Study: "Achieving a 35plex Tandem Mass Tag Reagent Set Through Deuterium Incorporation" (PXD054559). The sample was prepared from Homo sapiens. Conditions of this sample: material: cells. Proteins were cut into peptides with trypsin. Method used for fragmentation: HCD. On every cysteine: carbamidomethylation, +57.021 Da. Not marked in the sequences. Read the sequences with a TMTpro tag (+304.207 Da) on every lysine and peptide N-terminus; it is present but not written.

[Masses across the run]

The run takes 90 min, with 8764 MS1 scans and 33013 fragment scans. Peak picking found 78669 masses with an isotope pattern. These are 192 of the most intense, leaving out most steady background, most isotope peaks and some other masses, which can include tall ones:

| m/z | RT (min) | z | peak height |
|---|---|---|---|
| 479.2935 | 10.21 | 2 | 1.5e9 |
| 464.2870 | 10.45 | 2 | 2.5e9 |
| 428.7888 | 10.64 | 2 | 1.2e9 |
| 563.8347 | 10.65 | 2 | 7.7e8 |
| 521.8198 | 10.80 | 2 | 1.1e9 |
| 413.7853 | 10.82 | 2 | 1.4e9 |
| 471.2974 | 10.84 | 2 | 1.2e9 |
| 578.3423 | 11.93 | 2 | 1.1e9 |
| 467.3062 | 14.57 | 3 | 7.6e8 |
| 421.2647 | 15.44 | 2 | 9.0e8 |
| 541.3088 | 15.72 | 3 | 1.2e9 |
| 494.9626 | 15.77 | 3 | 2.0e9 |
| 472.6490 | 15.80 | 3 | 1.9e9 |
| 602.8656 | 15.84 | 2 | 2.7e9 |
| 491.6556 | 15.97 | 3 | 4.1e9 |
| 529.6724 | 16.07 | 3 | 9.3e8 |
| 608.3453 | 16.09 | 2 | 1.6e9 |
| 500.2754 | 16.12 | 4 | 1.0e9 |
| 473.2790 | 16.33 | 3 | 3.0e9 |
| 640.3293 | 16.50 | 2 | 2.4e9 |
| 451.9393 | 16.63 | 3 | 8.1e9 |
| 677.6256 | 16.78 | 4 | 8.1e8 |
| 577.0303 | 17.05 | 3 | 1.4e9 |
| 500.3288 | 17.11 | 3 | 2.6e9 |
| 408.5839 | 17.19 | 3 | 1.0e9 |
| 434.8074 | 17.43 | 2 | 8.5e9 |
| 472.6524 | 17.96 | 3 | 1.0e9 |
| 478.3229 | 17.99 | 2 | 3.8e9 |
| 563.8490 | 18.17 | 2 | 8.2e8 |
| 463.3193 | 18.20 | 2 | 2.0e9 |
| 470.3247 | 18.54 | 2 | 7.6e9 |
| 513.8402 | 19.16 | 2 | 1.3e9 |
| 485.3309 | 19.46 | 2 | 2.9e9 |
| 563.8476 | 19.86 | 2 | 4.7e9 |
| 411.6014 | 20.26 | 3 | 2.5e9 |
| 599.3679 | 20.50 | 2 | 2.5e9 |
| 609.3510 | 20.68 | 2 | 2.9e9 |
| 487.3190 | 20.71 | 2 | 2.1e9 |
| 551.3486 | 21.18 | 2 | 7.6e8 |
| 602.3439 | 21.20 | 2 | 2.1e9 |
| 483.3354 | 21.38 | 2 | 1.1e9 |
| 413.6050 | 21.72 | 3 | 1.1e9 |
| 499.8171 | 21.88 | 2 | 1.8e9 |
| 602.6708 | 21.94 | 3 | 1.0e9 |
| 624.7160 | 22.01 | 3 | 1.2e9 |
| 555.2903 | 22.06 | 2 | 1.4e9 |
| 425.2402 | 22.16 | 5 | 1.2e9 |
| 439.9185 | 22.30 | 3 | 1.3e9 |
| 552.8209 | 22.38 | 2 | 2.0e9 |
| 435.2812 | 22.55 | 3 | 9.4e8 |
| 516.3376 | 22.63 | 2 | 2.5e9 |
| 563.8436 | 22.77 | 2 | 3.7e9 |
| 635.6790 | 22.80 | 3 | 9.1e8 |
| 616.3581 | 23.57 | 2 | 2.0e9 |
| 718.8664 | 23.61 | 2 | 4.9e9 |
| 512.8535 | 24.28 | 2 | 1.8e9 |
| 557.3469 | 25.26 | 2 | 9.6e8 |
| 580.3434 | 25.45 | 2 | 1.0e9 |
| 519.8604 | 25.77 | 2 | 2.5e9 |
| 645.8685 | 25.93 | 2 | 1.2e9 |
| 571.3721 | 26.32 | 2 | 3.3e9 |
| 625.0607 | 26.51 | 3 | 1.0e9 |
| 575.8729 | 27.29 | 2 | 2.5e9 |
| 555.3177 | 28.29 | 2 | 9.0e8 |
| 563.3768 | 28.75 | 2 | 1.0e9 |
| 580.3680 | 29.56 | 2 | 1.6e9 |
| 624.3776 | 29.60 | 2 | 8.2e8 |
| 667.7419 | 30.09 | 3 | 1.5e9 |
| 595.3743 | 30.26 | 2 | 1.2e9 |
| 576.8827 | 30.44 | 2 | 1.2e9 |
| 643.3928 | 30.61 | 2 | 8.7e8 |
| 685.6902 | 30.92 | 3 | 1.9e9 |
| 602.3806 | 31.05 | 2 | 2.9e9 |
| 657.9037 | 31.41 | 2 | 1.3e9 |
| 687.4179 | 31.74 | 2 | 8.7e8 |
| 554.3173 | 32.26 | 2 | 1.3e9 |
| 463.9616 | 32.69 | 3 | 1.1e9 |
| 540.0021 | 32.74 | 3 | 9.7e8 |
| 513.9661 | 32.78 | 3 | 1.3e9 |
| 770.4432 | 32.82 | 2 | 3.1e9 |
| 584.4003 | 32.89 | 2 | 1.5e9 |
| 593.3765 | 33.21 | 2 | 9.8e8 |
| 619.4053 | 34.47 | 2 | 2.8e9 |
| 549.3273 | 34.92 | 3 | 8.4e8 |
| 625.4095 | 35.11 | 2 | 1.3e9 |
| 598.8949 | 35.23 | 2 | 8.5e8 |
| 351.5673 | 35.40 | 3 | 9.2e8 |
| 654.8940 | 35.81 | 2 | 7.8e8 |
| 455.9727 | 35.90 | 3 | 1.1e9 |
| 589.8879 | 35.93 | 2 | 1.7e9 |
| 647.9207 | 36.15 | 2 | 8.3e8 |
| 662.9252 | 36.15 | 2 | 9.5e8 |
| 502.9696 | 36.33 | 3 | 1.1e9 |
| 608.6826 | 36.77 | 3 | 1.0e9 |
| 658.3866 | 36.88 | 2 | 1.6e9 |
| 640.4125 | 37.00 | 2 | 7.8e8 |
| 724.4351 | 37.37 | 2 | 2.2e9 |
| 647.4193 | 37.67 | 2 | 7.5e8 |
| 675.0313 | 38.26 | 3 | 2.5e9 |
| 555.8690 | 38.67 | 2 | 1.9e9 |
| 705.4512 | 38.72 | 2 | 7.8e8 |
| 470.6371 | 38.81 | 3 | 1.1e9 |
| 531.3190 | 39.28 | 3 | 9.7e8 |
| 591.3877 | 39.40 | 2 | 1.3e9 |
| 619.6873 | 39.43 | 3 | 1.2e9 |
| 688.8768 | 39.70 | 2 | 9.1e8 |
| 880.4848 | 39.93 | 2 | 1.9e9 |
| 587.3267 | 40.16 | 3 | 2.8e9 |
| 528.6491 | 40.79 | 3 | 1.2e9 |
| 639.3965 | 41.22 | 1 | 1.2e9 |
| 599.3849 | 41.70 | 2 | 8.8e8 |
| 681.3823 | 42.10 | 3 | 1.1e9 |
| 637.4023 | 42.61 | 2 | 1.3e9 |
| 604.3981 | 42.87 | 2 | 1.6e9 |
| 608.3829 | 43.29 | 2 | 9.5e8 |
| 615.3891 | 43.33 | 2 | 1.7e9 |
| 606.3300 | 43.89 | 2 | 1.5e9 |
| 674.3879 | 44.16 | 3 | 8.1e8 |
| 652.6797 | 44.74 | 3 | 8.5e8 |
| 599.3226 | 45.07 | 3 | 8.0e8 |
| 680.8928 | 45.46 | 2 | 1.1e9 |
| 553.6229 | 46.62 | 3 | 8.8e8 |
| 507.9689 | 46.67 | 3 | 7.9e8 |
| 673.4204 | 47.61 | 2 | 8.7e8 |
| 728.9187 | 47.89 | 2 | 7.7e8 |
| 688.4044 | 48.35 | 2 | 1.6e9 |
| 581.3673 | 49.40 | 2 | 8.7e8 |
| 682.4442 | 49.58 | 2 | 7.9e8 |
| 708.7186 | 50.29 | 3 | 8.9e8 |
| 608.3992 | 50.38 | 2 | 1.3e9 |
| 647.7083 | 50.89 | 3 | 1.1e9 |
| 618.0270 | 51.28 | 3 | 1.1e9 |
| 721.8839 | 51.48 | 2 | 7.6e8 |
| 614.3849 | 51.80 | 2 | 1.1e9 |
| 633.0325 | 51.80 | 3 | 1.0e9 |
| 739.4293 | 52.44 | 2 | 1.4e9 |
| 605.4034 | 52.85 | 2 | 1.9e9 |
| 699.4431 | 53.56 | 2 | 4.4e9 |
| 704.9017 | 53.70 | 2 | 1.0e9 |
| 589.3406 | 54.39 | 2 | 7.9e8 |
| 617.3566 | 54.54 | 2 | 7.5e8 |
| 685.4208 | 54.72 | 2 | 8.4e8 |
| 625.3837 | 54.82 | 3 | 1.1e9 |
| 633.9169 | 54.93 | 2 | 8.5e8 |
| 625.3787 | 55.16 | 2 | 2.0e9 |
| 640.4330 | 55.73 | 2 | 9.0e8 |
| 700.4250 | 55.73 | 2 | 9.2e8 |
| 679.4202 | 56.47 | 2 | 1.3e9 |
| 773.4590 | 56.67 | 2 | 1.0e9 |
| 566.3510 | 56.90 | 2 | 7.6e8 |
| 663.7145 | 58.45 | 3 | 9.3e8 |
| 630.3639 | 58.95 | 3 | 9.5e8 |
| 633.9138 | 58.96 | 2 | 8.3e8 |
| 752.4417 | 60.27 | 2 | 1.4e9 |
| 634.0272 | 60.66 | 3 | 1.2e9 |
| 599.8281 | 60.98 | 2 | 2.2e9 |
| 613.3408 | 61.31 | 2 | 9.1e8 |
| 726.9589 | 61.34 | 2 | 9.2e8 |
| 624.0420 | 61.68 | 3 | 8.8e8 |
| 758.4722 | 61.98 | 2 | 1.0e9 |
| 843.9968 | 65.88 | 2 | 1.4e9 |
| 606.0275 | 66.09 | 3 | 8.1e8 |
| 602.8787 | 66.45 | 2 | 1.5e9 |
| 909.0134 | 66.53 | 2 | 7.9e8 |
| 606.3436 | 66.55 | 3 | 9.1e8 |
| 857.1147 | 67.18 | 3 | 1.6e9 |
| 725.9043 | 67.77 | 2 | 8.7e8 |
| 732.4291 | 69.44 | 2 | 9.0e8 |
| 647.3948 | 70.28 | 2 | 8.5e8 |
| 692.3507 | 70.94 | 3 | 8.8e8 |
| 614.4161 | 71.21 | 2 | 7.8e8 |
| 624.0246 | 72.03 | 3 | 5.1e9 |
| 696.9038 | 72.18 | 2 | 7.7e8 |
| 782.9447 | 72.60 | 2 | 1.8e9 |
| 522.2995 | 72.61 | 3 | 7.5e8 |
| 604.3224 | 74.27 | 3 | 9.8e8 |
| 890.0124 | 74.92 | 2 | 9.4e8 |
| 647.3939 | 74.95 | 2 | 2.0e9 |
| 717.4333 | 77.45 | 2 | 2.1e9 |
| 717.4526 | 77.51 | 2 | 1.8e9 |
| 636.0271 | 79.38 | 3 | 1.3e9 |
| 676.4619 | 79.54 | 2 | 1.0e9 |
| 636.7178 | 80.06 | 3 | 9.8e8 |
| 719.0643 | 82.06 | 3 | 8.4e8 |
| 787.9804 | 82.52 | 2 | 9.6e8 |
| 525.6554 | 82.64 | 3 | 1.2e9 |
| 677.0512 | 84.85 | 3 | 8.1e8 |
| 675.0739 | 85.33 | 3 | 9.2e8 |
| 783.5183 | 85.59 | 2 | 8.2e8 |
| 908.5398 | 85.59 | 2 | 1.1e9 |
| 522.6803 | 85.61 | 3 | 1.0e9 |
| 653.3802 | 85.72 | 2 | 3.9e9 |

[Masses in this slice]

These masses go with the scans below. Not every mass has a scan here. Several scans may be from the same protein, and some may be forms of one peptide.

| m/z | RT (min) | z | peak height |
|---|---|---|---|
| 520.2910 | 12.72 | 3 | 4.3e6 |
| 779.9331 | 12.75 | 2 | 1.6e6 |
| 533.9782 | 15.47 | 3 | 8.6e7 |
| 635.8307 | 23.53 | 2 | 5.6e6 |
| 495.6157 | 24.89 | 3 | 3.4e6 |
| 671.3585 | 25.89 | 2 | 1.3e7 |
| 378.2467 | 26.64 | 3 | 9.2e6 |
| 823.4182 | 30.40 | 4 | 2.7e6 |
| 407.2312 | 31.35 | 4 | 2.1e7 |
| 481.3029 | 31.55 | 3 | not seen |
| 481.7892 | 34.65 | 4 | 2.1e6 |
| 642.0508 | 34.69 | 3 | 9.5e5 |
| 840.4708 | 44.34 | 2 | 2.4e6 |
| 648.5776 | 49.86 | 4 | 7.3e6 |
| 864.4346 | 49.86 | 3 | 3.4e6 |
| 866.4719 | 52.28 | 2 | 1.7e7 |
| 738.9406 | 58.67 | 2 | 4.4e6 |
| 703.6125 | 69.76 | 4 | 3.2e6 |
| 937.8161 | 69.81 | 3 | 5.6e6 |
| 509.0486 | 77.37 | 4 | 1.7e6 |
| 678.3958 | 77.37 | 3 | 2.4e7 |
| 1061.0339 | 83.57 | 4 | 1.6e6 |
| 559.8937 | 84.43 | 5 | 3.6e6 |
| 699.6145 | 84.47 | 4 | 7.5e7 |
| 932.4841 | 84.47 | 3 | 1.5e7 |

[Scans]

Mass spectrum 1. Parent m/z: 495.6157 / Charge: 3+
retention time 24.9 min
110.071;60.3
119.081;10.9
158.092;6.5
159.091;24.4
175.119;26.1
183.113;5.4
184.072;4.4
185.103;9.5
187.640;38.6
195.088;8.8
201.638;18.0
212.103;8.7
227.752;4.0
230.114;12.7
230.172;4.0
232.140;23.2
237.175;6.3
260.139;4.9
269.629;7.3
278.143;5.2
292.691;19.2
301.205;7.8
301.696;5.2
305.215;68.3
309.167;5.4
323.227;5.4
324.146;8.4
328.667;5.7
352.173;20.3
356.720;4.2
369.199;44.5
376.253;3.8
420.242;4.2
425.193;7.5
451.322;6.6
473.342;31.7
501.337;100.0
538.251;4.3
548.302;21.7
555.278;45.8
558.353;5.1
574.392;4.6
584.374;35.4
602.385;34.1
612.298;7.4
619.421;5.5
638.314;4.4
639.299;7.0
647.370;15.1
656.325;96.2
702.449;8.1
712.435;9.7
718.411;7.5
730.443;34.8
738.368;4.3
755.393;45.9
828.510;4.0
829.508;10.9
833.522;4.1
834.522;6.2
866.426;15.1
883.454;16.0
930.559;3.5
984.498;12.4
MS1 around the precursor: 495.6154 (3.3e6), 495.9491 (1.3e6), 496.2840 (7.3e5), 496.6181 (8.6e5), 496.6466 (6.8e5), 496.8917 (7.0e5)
Fragment assignments: b2 501.337, y5 656.325, whole tag 305.215, Imm-H 110.071, y6 755.393, y4 555.278, y3 369.199, b3-18 584.374, b4 730.443, b3 602.385, a2 473.342, y1 175.119, Imm-W 159.091, y2 232.140, y3-17 352.173, y7 883.454, y7-17 866.426, TQ internal 230.114, y8 984.498, b5 829.508, b4-18 712.435, y3^2 185.103, HG internal 195.088, TQ-18 internal 212.103, WH internal 324.146, a4 702.449, TWH internal 425.193, y4-17^2 269.629, y5-17 639.299, y1-17 158.092, y5^2 328.667, y4^2 278.143, a3 574.392, y5-18 638.314, y4-17 538.251, y6-17 738.368, b6 930.559
Call: PVTQVTWHGR
Assignment confidence: 99%
Source protein: Ribosome biogenesis protein BOP1 (BOP1, Q14137)

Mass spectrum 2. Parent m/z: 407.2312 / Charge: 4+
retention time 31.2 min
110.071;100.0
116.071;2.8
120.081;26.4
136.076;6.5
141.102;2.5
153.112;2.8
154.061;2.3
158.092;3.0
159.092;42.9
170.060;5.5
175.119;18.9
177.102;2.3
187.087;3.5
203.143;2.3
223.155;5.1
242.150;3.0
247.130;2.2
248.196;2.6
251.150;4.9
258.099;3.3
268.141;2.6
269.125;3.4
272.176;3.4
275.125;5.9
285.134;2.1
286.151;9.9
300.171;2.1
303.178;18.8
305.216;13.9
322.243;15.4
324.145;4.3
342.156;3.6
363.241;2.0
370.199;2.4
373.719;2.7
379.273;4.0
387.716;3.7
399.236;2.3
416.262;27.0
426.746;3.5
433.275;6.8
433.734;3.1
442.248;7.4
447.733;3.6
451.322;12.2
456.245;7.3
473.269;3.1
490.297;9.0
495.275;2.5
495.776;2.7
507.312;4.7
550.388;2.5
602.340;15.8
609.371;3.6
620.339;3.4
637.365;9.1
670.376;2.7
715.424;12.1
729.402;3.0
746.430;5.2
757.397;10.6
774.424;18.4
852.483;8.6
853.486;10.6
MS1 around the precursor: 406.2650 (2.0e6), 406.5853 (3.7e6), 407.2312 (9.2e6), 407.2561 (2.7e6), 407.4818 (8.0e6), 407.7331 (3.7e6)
Fragment assignments: Imm-H 110.071, Imm-W 159.092, y3 416.262, Imm-F 120.081, y1 175.119, y2 303.178, b4 774.424, y4 602.340, whole tag 305.216, y5 715.424, b4-17 757.397, y2-17 286.151, b3 637.365, b2 490.297, y6 852.483, b5^2 456.245, b1 433.275, HH internal 275.125, a4 746.430, HL-28 internal 223.155, HL internal 251.150, b4^2 387.716, GFH internal 342.156, a3 609.371, b5-17^2 447.733, y6^2 426.746, LW-28 internal 272.176, b3-17 620.339, b2-17 473.269, y1-17 158.092, LQ internal 242.150, y7^2 13C 495.776, y7^2 495.275, y3-17 399.236, HH-28 internal 247.130, FH internal 285.134, LW internal 300.171
Call: QGFHHLWLQR
Assignment confidence: 99%
Source protein: U3 small nucleolar RNA-associated protein 4 homolog (UTP4, Q969X6)

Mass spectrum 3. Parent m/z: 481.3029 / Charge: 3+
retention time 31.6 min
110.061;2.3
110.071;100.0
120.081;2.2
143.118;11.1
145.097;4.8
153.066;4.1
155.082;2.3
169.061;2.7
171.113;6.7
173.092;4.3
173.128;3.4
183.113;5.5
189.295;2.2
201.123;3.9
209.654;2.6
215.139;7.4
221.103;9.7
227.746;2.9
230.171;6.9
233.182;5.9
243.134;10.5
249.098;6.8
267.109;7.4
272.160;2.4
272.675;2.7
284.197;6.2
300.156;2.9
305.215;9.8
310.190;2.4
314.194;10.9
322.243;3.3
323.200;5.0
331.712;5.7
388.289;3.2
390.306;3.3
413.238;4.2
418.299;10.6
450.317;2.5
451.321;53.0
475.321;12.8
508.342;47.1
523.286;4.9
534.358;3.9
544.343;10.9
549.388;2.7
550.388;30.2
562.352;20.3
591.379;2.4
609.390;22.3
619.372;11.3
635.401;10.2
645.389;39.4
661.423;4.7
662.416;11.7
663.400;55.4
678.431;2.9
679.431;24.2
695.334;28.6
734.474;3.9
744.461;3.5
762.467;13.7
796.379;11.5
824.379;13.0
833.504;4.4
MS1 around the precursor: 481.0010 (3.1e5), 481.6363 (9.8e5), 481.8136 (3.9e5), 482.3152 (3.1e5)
Fragment assignments: b4 663.400, y1 451.321, y2 508.342, b4-18 645.389, y3 609.390, b3 562.352, b5 762.467, b2 475.321, y4-18 662.416, VA-28 internal 143.118, b3-18 544.343, b1 418.299, a4 635.401, whole tag 305.215, VA internal 171.113, y4-18^2 331.712, TV-18 internal 183.113, AT-28 internal 145.097, b6 833.504, AT internal 173.092, a3 534.358, TV internal 201.123, a5 734.474, b5-18 744.461, TV-28 internal 173.128, a1 390.306, TVA internal 272.160, y3-18 591.379, AT-18 internal 155.082
Call: LGSTVATGK
Assignment confidence: 99%
Source protein: U3 small nucleolar RNA-associated protein 4 homolog (UTP4, Q969X6)

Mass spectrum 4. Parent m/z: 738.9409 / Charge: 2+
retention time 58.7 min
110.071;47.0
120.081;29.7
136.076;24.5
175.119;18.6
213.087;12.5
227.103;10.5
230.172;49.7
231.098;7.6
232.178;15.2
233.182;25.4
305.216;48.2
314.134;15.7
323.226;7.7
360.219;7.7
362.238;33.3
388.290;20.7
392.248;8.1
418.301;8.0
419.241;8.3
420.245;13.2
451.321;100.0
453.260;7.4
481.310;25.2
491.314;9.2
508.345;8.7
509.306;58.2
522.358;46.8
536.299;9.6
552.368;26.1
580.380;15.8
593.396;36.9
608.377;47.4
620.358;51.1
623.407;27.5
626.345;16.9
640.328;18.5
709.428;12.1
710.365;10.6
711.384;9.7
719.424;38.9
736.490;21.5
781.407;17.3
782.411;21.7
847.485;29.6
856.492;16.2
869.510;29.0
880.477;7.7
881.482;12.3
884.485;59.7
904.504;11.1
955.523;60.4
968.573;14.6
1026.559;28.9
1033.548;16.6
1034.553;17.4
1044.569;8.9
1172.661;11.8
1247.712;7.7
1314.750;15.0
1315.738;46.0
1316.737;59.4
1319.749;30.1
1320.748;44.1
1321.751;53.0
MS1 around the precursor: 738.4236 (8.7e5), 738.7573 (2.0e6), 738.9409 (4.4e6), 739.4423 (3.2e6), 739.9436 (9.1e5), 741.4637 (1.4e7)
Fragment assignments: y1 451.321, b6 955.523, b5 884.485, b2 509.306, whole tag 305.216, b3 608.377, y2 522.358, y3 593.396, b1 362.238, Imm-F 120.081, y5 869.510, b7 1026.559, a2 481.310, a5 856.492, a3 580.380, y6 968.573
Call: GFVEFAAK
Assignment confidence: 98%
Source protein: Paraspeckle component 1 (PSPC1, Q8WXF1)

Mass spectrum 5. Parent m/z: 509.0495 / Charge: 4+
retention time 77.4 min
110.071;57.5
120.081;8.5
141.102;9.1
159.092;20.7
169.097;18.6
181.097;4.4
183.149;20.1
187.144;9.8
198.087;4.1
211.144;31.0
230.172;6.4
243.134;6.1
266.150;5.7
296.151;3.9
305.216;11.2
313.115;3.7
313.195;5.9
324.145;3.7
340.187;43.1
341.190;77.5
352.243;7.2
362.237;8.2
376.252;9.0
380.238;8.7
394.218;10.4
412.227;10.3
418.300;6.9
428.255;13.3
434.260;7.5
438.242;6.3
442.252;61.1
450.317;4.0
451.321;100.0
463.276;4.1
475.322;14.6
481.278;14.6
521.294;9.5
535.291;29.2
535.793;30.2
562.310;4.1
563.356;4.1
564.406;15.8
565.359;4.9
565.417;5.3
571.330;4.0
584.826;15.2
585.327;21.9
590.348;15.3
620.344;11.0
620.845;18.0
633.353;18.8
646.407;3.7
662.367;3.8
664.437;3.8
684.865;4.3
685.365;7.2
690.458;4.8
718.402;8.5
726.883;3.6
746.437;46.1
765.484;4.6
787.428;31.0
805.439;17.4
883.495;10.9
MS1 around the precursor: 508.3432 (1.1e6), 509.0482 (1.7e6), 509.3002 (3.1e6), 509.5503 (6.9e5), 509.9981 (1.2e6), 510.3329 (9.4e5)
Fragment assignments: y1 451.321, b5^2 442.252, Imm-H 110.071, b4 746.437, b6^2 13C 535.793, b6^2 535.291, b7^2 13C 585.327, Imm-W 159.092, b3 633.353, y2 564.406, b7^2 584.826, whole tag 305.216, b8^2 620.344, b5 883.495, b1 434.260, b9^2 13C 685.365, b9^2 684.865, HW-28 internal 296.151, HW internal 324.145, b10-17^2 726.883
Call: EQALHWVAETLK
Assignment confidence: 99%
Source protein: Glutathione hydrolase 7 (GGT7, Q9UJ14)

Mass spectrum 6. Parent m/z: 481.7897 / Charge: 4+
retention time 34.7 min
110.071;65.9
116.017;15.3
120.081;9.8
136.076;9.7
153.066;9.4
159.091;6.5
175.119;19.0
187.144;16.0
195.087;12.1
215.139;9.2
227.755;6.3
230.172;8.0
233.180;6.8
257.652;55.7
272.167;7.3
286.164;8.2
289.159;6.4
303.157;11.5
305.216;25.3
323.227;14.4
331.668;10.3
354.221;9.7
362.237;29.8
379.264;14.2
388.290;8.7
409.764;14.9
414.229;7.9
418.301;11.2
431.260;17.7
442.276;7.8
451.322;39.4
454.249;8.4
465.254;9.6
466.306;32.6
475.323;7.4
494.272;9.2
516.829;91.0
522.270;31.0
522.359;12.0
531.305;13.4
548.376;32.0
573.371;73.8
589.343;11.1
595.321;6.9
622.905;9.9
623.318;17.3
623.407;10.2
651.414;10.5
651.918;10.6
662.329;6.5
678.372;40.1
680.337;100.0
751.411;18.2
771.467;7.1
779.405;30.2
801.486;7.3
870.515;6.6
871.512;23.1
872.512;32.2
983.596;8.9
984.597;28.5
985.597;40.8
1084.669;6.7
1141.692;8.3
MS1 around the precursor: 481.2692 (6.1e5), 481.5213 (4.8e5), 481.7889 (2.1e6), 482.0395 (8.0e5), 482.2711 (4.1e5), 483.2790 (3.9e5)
Fragment assignments: b4 680.337, y6^2 516.829, y7^2 573.371, y1 451.322, y5^2 466.306, y2 548.376, b2 522.270, b5 779.405, b1 362.237, whole tag 305.216, a5 751.411, b3 623.318, IT-28 internal 187.144, y4^2 409.764, y9^2 13C 651.918, y9^2 651.414, y8^2 13C 623.407, y8^2 622.905, a2 494.272, IT internal 215.139, y4-17 801.486, a3 595.321, b4-18 662.329
Call: GCTGVITLNRPK
Assignment confidence: 99%
Source protein: 3-hydroxyisobutyryl-CoA hydrolase, mitochondrial (HIBCH, Q6NVY1)

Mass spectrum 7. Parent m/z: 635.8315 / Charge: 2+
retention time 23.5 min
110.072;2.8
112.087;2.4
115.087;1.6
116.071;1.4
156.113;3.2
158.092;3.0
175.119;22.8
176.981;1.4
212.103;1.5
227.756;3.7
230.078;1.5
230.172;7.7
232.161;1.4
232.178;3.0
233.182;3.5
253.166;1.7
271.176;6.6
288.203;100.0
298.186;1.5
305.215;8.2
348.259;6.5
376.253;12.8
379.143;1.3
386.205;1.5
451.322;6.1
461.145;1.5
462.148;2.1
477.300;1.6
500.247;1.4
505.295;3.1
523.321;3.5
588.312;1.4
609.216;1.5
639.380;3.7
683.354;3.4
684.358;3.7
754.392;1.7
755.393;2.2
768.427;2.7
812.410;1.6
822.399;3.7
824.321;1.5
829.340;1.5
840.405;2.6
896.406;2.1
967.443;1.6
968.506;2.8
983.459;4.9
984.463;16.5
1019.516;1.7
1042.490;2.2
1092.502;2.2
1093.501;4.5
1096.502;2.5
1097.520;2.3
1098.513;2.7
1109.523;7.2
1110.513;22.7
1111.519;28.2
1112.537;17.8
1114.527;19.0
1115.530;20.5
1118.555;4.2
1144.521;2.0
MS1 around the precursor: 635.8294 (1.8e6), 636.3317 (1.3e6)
Fragment assignments: y2 288.203, y1 175.119, b1 376.253, whole tag 305.215, y2-17 271.176, a1 348.259, b7 983.459, b2 523.321, b3 683.354, y1-17 158.092, Imm-R-17 112.087, b4 754.392, GGD internal 230.078, y3-17 386.205, y5-17 500.247, y6 588.312, FCA internal 379.143
Call: AFCAGGDIR
Assignment confidence: 98%
Source protein: 3-hydroxyisobutyryl-CoA hydrolase, mitochondrial (HIBCH, Q6NVY1)

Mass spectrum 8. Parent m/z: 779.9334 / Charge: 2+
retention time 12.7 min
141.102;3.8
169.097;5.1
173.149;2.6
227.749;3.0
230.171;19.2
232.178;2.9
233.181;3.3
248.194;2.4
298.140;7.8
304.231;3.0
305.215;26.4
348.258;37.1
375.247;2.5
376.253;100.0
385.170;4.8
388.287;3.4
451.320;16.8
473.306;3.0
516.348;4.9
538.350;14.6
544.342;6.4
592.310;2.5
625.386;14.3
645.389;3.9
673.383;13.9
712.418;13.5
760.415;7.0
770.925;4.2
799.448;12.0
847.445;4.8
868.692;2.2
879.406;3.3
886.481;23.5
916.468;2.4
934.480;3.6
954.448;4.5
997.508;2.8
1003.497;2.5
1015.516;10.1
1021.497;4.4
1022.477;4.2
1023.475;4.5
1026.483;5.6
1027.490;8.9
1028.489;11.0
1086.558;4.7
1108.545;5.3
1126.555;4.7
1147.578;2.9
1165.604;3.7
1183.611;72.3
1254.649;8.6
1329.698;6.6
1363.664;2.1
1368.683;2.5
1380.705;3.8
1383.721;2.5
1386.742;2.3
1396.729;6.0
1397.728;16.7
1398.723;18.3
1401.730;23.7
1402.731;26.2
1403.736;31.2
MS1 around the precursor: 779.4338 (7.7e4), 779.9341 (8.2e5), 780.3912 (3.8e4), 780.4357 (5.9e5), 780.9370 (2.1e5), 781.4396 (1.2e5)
Fragment assignments: b1 376.253, y9 1183.611, a1 348.258, whole tag 305.215, y6 886.481, y1 451.320, y2 538.350, y3 625.386, b4 673.383, y4 712.418, y5 799.448, y7 1015.516, PAE internal 298.140, b5 760.415, b3 544.342, b9 1108.545, PA internal 169.097, a3 516.348, PAES internal 385.170, b6 847.445, y8 1086.558, precursor-18^2 770.925, a4 645.389, PA-28 internal 141.102, y9-18 1165.604, b7 934.480, b2 473.306, y7-18 997.508, b8-18 1003.497, y9^2 592.310, b7-18 916.468
Call: APAESSSSSK
Assignment confidence: 99%
Source protein: DNA polymerase delta subunit 3 (POLD3, Q15054)

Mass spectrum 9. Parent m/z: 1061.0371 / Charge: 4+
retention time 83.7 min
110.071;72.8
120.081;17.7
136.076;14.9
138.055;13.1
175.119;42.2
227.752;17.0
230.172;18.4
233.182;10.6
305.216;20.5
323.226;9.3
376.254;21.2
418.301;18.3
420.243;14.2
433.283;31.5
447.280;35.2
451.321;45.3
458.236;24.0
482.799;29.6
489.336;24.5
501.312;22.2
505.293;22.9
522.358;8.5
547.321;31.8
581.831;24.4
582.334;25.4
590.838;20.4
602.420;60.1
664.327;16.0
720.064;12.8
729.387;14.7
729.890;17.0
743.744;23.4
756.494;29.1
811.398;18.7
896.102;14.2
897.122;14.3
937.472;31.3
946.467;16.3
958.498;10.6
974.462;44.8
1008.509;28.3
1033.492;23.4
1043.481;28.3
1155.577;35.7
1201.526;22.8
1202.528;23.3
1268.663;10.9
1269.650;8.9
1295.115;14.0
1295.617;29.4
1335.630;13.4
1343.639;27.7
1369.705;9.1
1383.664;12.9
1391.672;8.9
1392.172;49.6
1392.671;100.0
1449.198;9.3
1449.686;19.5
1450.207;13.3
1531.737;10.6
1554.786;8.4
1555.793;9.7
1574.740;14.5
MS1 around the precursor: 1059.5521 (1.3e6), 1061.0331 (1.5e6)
Fragment assignments: y23^2 13C2 1392.671, Imm-H 110.071, b3 602.420, y23^2 13C 1392.172, y1 175.119, b6^2 447.280, b8^2 547.321, b7^2 482.799, b5 756.494, b9-18^2 13C 582.334, b2 489.336, b9-18^2 581.831, y4 458.236, whole tag 305.216, b9^2 590.838, b1 418.301, b11^2 13C 729.890, Imm-Y 136.076, b11^2 729.387, y23^2 1391.672
Call: LALPGHAESYNPPPEYLLSEEERLAWEQQEPGER isolated at M+2
Assignment confidence: 75%
Runners-up: LALPGHAESYN(deam)PPPEYLLSEEERLAWEQQEPGER isolated at M+1 [5%]
The 1 Da shift has two readings: isotope or deamidation.
Source protein: Ribosome biogenesis protein BOP1 (BOP1, Q14137)

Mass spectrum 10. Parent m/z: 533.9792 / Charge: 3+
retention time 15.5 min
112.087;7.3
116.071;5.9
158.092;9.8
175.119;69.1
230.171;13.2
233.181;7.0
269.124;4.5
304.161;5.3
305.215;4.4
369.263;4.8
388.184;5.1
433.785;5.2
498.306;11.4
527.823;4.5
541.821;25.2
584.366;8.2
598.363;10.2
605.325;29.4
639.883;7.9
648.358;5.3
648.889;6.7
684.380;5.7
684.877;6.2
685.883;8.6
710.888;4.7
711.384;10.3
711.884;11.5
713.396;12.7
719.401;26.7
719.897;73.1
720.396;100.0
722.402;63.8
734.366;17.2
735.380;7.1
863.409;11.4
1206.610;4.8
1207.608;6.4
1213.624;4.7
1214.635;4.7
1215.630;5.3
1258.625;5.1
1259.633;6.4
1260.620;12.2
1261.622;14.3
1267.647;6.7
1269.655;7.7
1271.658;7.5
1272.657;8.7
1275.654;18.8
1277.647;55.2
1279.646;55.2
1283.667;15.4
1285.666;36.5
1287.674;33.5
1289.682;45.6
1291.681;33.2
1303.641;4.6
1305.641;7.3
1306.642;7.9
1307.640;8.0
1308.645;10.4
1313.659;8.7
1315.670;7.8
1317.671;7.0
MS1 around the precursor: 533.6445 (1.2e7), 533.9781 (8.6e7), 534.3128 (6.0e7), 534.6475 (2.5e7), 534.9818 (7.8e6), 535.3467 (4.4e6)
Fragment assignments: y1 175.119, y5 605.325, b4^2 541.821, y6 734.366, y7 863.409, b3^2 498.306, b5^2 598.363, y1-17 158.092, b6-18^2 639.883, Imm-R-17 112.087, b6^2 648.889, y2 304.161, b2^2 433.785, y3-17 388.184, b1^2 369.263, whole tag 305.215
Call: KEESLTER
Assignment confidence: 99%
Source protein: Probable ATP-dependent RNA helicase DDX52 (DDX52, Q9Y2R4)

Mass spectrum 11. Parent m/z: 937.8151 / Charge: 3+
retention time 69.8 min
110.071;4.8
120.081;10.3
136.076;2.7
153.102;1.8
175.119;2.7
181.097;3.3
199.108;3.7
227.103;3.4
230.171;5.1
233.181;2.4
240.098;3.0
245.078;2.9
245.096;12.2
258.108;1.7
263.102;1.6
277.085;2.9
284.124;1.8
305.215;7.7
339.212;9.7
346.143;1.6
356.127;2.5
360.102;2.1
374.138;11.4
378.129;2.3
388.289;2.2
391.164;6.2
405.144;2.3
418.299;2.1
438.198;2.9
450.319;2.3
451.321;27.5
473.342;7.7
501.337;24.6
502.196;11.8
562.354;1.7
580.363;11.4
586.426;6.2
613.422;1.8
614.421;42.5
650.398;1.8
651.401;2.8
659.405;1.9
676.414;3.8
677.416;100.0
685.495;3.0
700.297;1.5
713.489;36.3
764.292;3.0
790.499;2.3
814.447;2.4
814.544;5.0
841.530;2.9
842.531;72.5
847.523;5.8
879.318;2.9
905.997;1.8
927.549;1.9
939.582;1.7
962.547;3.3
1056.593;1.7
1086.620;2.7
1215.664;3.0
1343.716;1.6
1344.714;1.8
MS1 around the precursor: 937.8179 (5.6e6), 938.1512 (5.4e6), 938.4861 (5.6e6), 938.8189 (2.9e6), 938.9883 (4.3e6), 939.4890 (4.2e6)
Fragment assignments: y3 677.416, b5 842.531, b3 614.421, b4 713.489, y1 451.321, b2 501.337, PM(ox) internal 245.096, PM(ox)EQ internal 502.196, EPM(ox) internal 374.138, y2 580.363, Imm-F 120.081, y3^2 339.212, a2 473.342, whole tag 305.215, QFD internal 391.164, a3 586.426, y5 847.523, EP-28 internal 199.108, EP internal 227.103, y6 962.547, EQ-18 internal 240.098, a4 685.495, b8 1215.664, PM(ox)EQFD internal 764.292, DE internal 245.078, M(ox)E internal 277.085, b7 1086.620, EPM(ox)-18 internal 356.127, M(ox)EQ internal 405.144, y4 790.499, FDD internal 378.129, DDE internal 360.102, y3-18 659.405, b9 13C 1344.714, EQ internal 258.108, b6 939.582, y2-18 562.354, b9 1343.716, FD internal 263.102
Call: PVIVEPM(ox)EQFDDEDGLPEK
Assignment confidence: 99%
Source protein: Paraspeckle component 1 (PSPC1, Q8WXF1)

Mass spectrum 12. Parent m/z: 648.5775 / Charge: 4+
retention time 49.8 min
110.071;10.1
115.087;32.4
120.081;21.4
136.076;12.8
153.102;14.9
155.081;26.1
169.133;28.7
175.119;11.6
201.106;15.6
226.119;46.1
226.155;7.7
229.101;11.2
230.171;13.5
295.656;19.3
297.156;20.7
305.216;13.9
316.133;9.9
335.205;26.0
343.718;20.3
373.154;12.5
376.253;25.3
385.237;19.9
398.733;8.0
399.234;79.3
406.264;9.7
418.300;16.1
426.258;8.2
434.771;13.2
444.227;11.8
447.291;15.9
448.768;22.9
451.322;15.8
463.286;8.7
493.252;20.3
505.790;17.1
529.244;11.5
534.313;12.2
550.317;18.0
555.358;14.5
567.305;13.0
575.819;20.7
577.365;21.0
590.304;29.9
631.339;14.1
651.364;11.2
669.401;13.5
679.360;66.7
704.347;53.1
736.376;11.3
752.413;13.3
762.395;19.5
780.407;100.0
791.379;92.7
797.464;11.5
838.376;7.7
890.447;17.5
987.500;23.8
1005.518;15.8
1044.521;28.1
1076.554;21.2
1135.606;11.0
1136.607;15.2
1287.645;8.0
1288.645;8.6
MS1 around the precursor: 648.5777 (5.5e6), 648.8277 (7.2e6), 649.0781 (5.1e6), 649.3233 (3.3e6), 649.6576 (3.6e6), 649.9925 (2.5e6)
Fragment assignments: b5 780.407, y9 791.379, b4 679.360, y8 704.347, PQ internal 226.119, y6 590.304, y12 1044.521, GP internal 155.081, y11 987.500, Imm-F 120.081, b8 1076.554, PQA internal 297.156, y5 493.252, b5-18 762.395, y6^2 295.656, b3 550.317, y10 890.447, b7 1005.518, PM-28 internal 201.106, whole tag 305.216, a5 752.413, PMSG internal 373.154, y1 175.119, PMSGVG internal 529.244, PM internal 229.101, a4 651.364, PMS internal 316.133, b1 406.264, b2 463.286, y15 13C 1288.645, y15 1287.645
Call: TGSETPQAPMSGVGPVSGGPGGFGR
Assignment confidence: 99%
Source protein: Paraspeckle component 1 (PSPC1, Q8WXF1)

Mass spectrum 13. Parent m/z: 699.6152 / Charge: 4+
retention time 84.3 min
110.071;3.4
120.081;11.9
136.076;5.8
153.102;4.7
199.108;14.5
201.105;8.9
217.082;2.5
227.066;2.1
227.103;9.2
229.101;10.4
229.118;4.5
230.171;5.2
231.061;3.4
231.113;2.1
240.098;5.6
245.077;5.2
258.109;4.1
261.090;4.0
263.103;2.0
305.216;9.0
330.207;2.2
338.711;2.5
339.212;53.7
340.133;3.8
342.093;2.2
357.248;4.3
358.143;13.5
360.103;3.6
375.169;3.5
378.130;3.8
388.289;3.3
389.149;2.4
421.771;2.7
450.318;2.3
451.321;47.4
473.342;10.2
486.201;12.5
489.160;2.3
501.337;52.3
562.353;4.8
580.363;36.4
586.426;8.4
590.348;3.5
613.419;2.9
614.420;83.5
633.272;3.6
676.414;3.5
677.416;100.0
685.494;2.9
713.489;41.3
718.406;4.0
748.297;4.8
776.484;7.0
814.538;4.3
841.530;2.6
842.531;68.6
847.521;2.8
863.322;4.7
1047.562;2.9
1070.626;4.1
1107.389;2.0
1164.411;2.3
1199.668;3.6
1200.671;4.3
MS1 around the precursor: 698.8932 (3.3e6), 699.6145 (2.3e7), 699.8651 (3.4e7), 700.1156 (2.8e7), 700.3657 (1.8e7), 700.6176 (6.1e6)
Relative to scan 11, this peptide measures about 15.99 Da lighter. The peaks in common include scan 11's b3, b4, b5, y1, y2, y3, y3^2 and y5. Moved by the same mass: scan 11's b7 to 1070.626, b8 to 1199.668.
Fragment assignments: y3 677.416, b3 614.420, b5 842.531, y3^2 339.212, b2 501.337, y1 451.321, b4 713.489, y2 580.363, EP-28 internal 199.108, EPM internal 358.143, PMEQ internal 486.201, Imm-F 120.081, PM internal 229.101, a2 473.342, EP internal 227.103, whole tag 305.216, PM-28 internal 201.105, a3 586.426, EQ-18 internal 240.098, DE internal 245.077, PMEQFD internal 748.297, y2-18 562.353, VE internal 229.118, a5 814.538, b8 13C 1200.671, b7 1070.626, EQ internal 258.109, ME internal 261.090, EPM-18 internal 340.133, FDD internal 378.130, PMEQF internal 633.272, DDE internal 360.103, b8 1199.668, DD internal 231.061, a4 685.494, y5 847.521, DE-28 internal 217.082, MEQ internal 389.149, DDE-18 internal 342.093, y3-18^2 330.207, DE-18 internal 227.066, FD internal 263.103
Call: PVIVEPMEQFDDEDGLPEK
Assignment confidence: 99%
Source protein: Paraspeckle component 1 (PSPC1, Q8WXF1)

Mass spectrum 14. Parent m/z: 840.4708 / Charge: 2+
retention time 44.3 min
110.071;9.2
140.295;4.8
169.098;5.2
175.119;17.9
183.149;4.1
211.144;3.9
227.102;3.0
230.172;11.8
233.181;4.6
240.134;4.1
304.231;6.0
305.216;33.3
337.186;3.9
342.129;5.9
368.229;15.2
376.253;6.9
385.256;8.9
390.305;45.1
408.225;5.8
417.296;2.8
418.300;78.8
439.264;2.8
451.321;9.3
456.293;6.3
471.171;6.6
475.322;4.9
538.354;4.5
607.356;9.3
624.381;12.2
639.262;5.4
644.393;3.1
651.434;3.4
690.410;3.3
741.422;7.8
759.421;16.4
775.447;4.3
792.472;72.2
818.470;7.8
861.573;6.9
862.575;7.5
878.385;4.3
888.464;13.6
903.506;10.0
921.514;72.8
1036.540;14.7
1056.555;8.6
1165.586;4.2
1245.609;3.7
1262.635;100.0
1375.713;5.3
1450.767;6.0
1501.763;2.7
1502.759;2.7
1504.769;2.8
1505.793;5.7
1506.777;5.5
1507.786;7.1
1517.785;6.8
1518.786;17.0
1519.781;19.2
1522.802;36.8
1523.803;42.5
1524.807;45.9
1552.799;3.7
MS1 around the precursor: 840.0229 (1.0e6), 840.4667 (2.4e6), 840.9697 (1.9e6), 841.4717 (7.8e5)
Fragment assignments: y12 1262.635, b1 418.300, y9 921.514, y8 792.472, a1 390.305, whole tag 305.216, y1 175.119, b4 759.421, y3-17 368.229, y10 1036.540, b5 888.464, y6 624.381, y9-18 903.506, y6-17 607.356, y3 385.256, b7 1056.555, PEDE internal 471.171, y4 456.293, PED internal 342.129, PAPAA internal 408.225, PEDEPA internal 639.262, PA internal 169.098, y8-17 775.447, y11 1165.586, PL-28 internal 183.149, APA internal 240.134, PAPA internal 337.186, PL internal 211.144, y12-17 1245.609, b3 644.393, PE internal 227.102, y4-17 439.264
Call: LPEDEPAPAAPLR
Assignment confidence: 99%
Source protein: Glutathione hydrolase 7 (GGT7, Q9UJ14)

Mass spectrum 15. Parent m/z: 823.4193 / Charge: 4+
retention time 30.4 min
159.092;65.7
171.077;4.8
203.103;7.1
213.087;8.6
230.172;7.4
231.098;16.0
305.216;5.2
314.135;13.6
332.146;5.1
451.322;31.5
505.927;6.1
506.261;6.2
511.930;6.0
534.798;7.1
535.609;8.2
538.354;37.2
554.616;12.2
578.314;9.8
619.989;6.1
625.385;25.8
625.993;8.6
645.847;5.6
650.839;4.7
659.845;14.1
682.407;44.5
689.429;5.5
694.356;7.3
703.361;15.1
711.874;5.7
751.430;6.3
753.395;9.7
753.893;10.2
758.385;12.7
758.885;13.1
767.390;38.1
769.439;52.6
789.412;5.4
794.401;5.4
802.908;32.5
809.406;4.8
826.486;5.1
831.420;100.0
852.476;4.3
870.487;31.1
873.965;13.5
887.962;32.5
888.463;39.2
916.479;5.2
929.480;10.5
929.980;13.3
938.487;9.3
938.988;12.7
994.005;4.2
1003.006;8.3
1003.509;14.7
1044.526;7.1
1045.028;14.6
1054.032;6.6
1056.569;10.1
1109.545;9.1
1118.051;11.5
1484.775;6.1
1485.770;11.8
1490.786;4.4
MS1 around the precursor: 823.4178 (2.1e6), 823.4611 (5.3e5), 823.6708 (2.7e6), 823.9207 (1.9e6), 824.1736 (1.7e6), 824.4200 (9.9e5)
Fragment assignments: b12^2 831.420, Imm-W 159.092, y5 769.439, y4 682.407, b13^2 13C 888.463, b10^2 767.390, y2 538.354, b13^2 887.962, b11^2 802.908, y1 451.322, y6 870.487, y3 625.385, TE internal 231.098, b9^2 703.361, b15^2 13C 1003.509, b16-18^2 13C 1045.028, b8^2 659.845, TET-18 internal 314.135, b14-17^2 929.980, b10-18^2 13C 758.885, b10-18^2 758.385, b14^2 13C 938.988, b12^3 554.616, b17^2 1118.051, b14-18^2 929.480, y7 1056.569, b7^2 578.314, b14^2 938.487, b17-17^2 1109.545, TE-18 internal 213.087, b14^3 625.993, b15^2 1003.006, b11^3 535.609, b9-18^2 694.356, b16-18^2 1044.526, b6^2 534.798, TE-28 internal 203.103, y5-18 751.430, b10^3 511.930, b3 689.429, b11-17^2 794.401, whole tag 305.216, TET internal 332.146, b4 826.486, b8-18^2 650.839, y6-18 852.476, b15-18^2 994.005
Call: RVEHNQSYSQAGITETEWTSGSSK
Assignment confidence: 99%
Source protein: Lamina-associated polypeptide 2, isoforms beta/gamma (TMPO, P42167)

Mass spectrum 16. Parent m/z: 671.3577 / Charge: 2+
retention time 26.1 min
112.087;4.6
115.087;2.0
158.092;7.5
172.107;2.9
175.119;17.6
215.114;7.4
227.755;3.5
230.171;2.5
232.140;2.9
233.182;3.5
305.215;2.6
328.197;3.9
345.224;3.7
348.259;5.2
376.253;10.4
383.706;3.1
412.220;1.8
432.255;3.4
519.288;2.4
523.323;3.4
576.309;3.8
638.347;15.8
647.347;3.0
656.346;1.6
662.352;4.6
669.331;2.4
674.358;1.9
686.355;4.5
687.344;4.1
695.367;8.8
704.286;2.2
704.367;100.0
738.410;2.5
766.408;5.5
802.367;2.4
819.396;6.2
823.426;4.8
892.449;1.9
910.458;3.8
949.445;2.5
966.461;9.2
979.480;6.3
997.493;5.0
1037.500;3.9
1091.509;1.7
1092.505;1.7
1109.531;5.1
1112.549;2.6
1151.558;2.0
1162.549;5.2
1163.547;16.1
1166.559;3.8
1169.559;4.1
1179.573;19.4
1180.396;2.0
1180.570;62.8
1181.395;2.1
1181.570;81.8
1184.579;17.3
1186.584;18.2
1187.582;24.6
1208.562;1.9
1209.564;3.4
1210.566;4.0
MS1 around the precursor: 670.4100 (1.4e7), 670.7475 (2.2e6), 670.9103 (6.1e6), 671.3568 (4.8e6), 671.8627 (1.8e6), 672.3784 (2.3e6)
Fragment assignments: y8 704.367, y1 175.119, b3 638.347, b1 376.253, y10 966.461, b4 695.367, y1-17 158.092, y2-17 215.114, b8-18 979.480, y9 819.396, b5 766.408, a1 348.259, b8 997.493, b6 823.426, precursor-18^2 662.352, Imm-R-17 112.087, y8-18 686.355, y8-17 687.344, y3-17 328.197, b7 910.458, y6 576.309, y3 345.224, y4 432.255, b2 523.323, y7 647.347, y2 232.140, whole tag 305.215, y10-17 949.445, a5 738.410, y9-17 802.367, y5 519.288, b7-18 892.449
Call: AFDGAGSSLGR
Assignment confidence: 99%
Source protein: RelA-associated inhibitor (PPP1R13L, Q8WUF5)

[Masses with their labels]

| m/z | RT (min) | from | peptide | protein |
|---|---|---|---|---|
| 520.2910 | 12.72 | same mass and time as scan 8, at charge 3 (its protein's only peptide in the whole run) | APAESSSSSK | POLD3 (rests on one peptide) |
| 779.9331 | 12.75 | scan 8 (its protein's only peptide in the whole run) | APAESSSSSK | POLD3 (rests on one peptide) |
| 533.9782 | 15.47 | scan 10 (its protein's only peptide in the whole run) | KEESLTER | DDX52 (rests on one peptide) |
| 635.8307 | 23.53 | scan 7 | AFCAGGDIR | HIBCH |
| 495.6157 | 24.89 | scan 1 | PVTQVTWHGR | BOP1 |
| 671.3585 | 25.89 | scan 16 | AFDGAGSSLGR | PPP1R13L |
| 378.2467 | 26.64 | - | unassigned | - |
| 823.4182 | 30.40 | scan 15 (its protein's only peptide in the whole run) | RVEHNQSYSQAGITETEWTSGSSK | TMPO (rests on one peptide) |
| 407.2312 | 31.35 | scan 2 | QGFHHLWLQR | UTP4 |
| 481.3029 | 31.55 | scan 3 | LGSTVATGK | UTP4 |
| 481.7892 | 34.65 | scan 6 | GCTGVITLNRPK | HIBCH |
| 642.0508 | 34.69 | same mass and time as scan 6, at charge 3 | GCTGVITLNRPK | HIBCH |
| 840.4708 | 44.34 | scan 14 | LPEDEPAPAAPLR | GGT7 |
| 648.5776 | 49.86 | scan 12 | TGSETPQAPMSGVGPVSGGPGGFGR | PSPC1 |
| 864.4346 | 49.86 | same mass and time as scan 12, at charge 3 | TGSETPQAPMSGVGPVSGGPGGFGR | PSPC1 |
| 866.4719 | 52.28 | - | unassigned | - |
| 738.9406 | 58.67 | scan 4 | GFVEFAAK | PSPC1 |
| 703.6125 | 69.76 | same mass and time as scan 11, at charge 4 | PVIVEPM(ox)EQFDDEDGLPEK | PSPC1 |
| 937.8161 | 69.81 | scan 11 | PVIVEPM(ox)EQFDDEDGLPEK | PSPC1 |
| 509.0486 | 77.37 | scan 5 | EQALHWVAETLK | GGT7 |
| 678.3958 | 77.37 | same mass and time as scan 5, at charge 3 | EQALHWVAETLK | GGT7 |
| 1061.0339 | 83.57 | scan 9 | LALPGHAESYNPPPEYLLSEEERLAWEQQEPGER isolated at M+2 (uncertain) | BOP1 |
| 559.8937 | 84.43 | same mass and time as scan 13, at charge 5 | PVIVEPMEQFDDEDGLPEK | PSPC1 |
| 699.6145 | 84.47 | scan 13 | PVIVEPMEQFDDEDGLPEK | PSPC1 |
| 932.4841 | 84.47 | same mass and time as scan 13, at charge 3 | PVIVEPMEQFDDEDGLPEK | PSPC1 |

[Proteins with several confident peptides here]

- Scans 1 and 9: 2 peptides of Ribosome biogenesis protein BOP1 (BOP1, Q14137). These scans cover residues 305-338 and 536-545 of its 746 residues.
- Scans 2 and 3: 2 peptides of U3 small nucleolar RNA-associated protein 4 homolog (UTP4, Q969X6). These scans cover residues 360-368 and 570-579 of its 686 residues.
- Scans 4, 11, 12 and 13: 3 peptides of Paraspeckle component 1 (PSPC1, Q8WXF1). These scans cover residues 199-206, 229-247 and 483-507 of its 523 residues.
- Scans 5 and 14: 2 peptides of Glutathione hydrolase 7 (GGT7, Q9UJ14). These scans cover residues 30-42 and 402-413 of its 662 residues.
- Scans 6 and 7: 2 peptides of 3-hydroxyisobutyryl-CoA hydrolase, mitochondrial (HIBCH, Q6NVY1). These scans cover residues 44-55 and 93-101 of its 386 residues.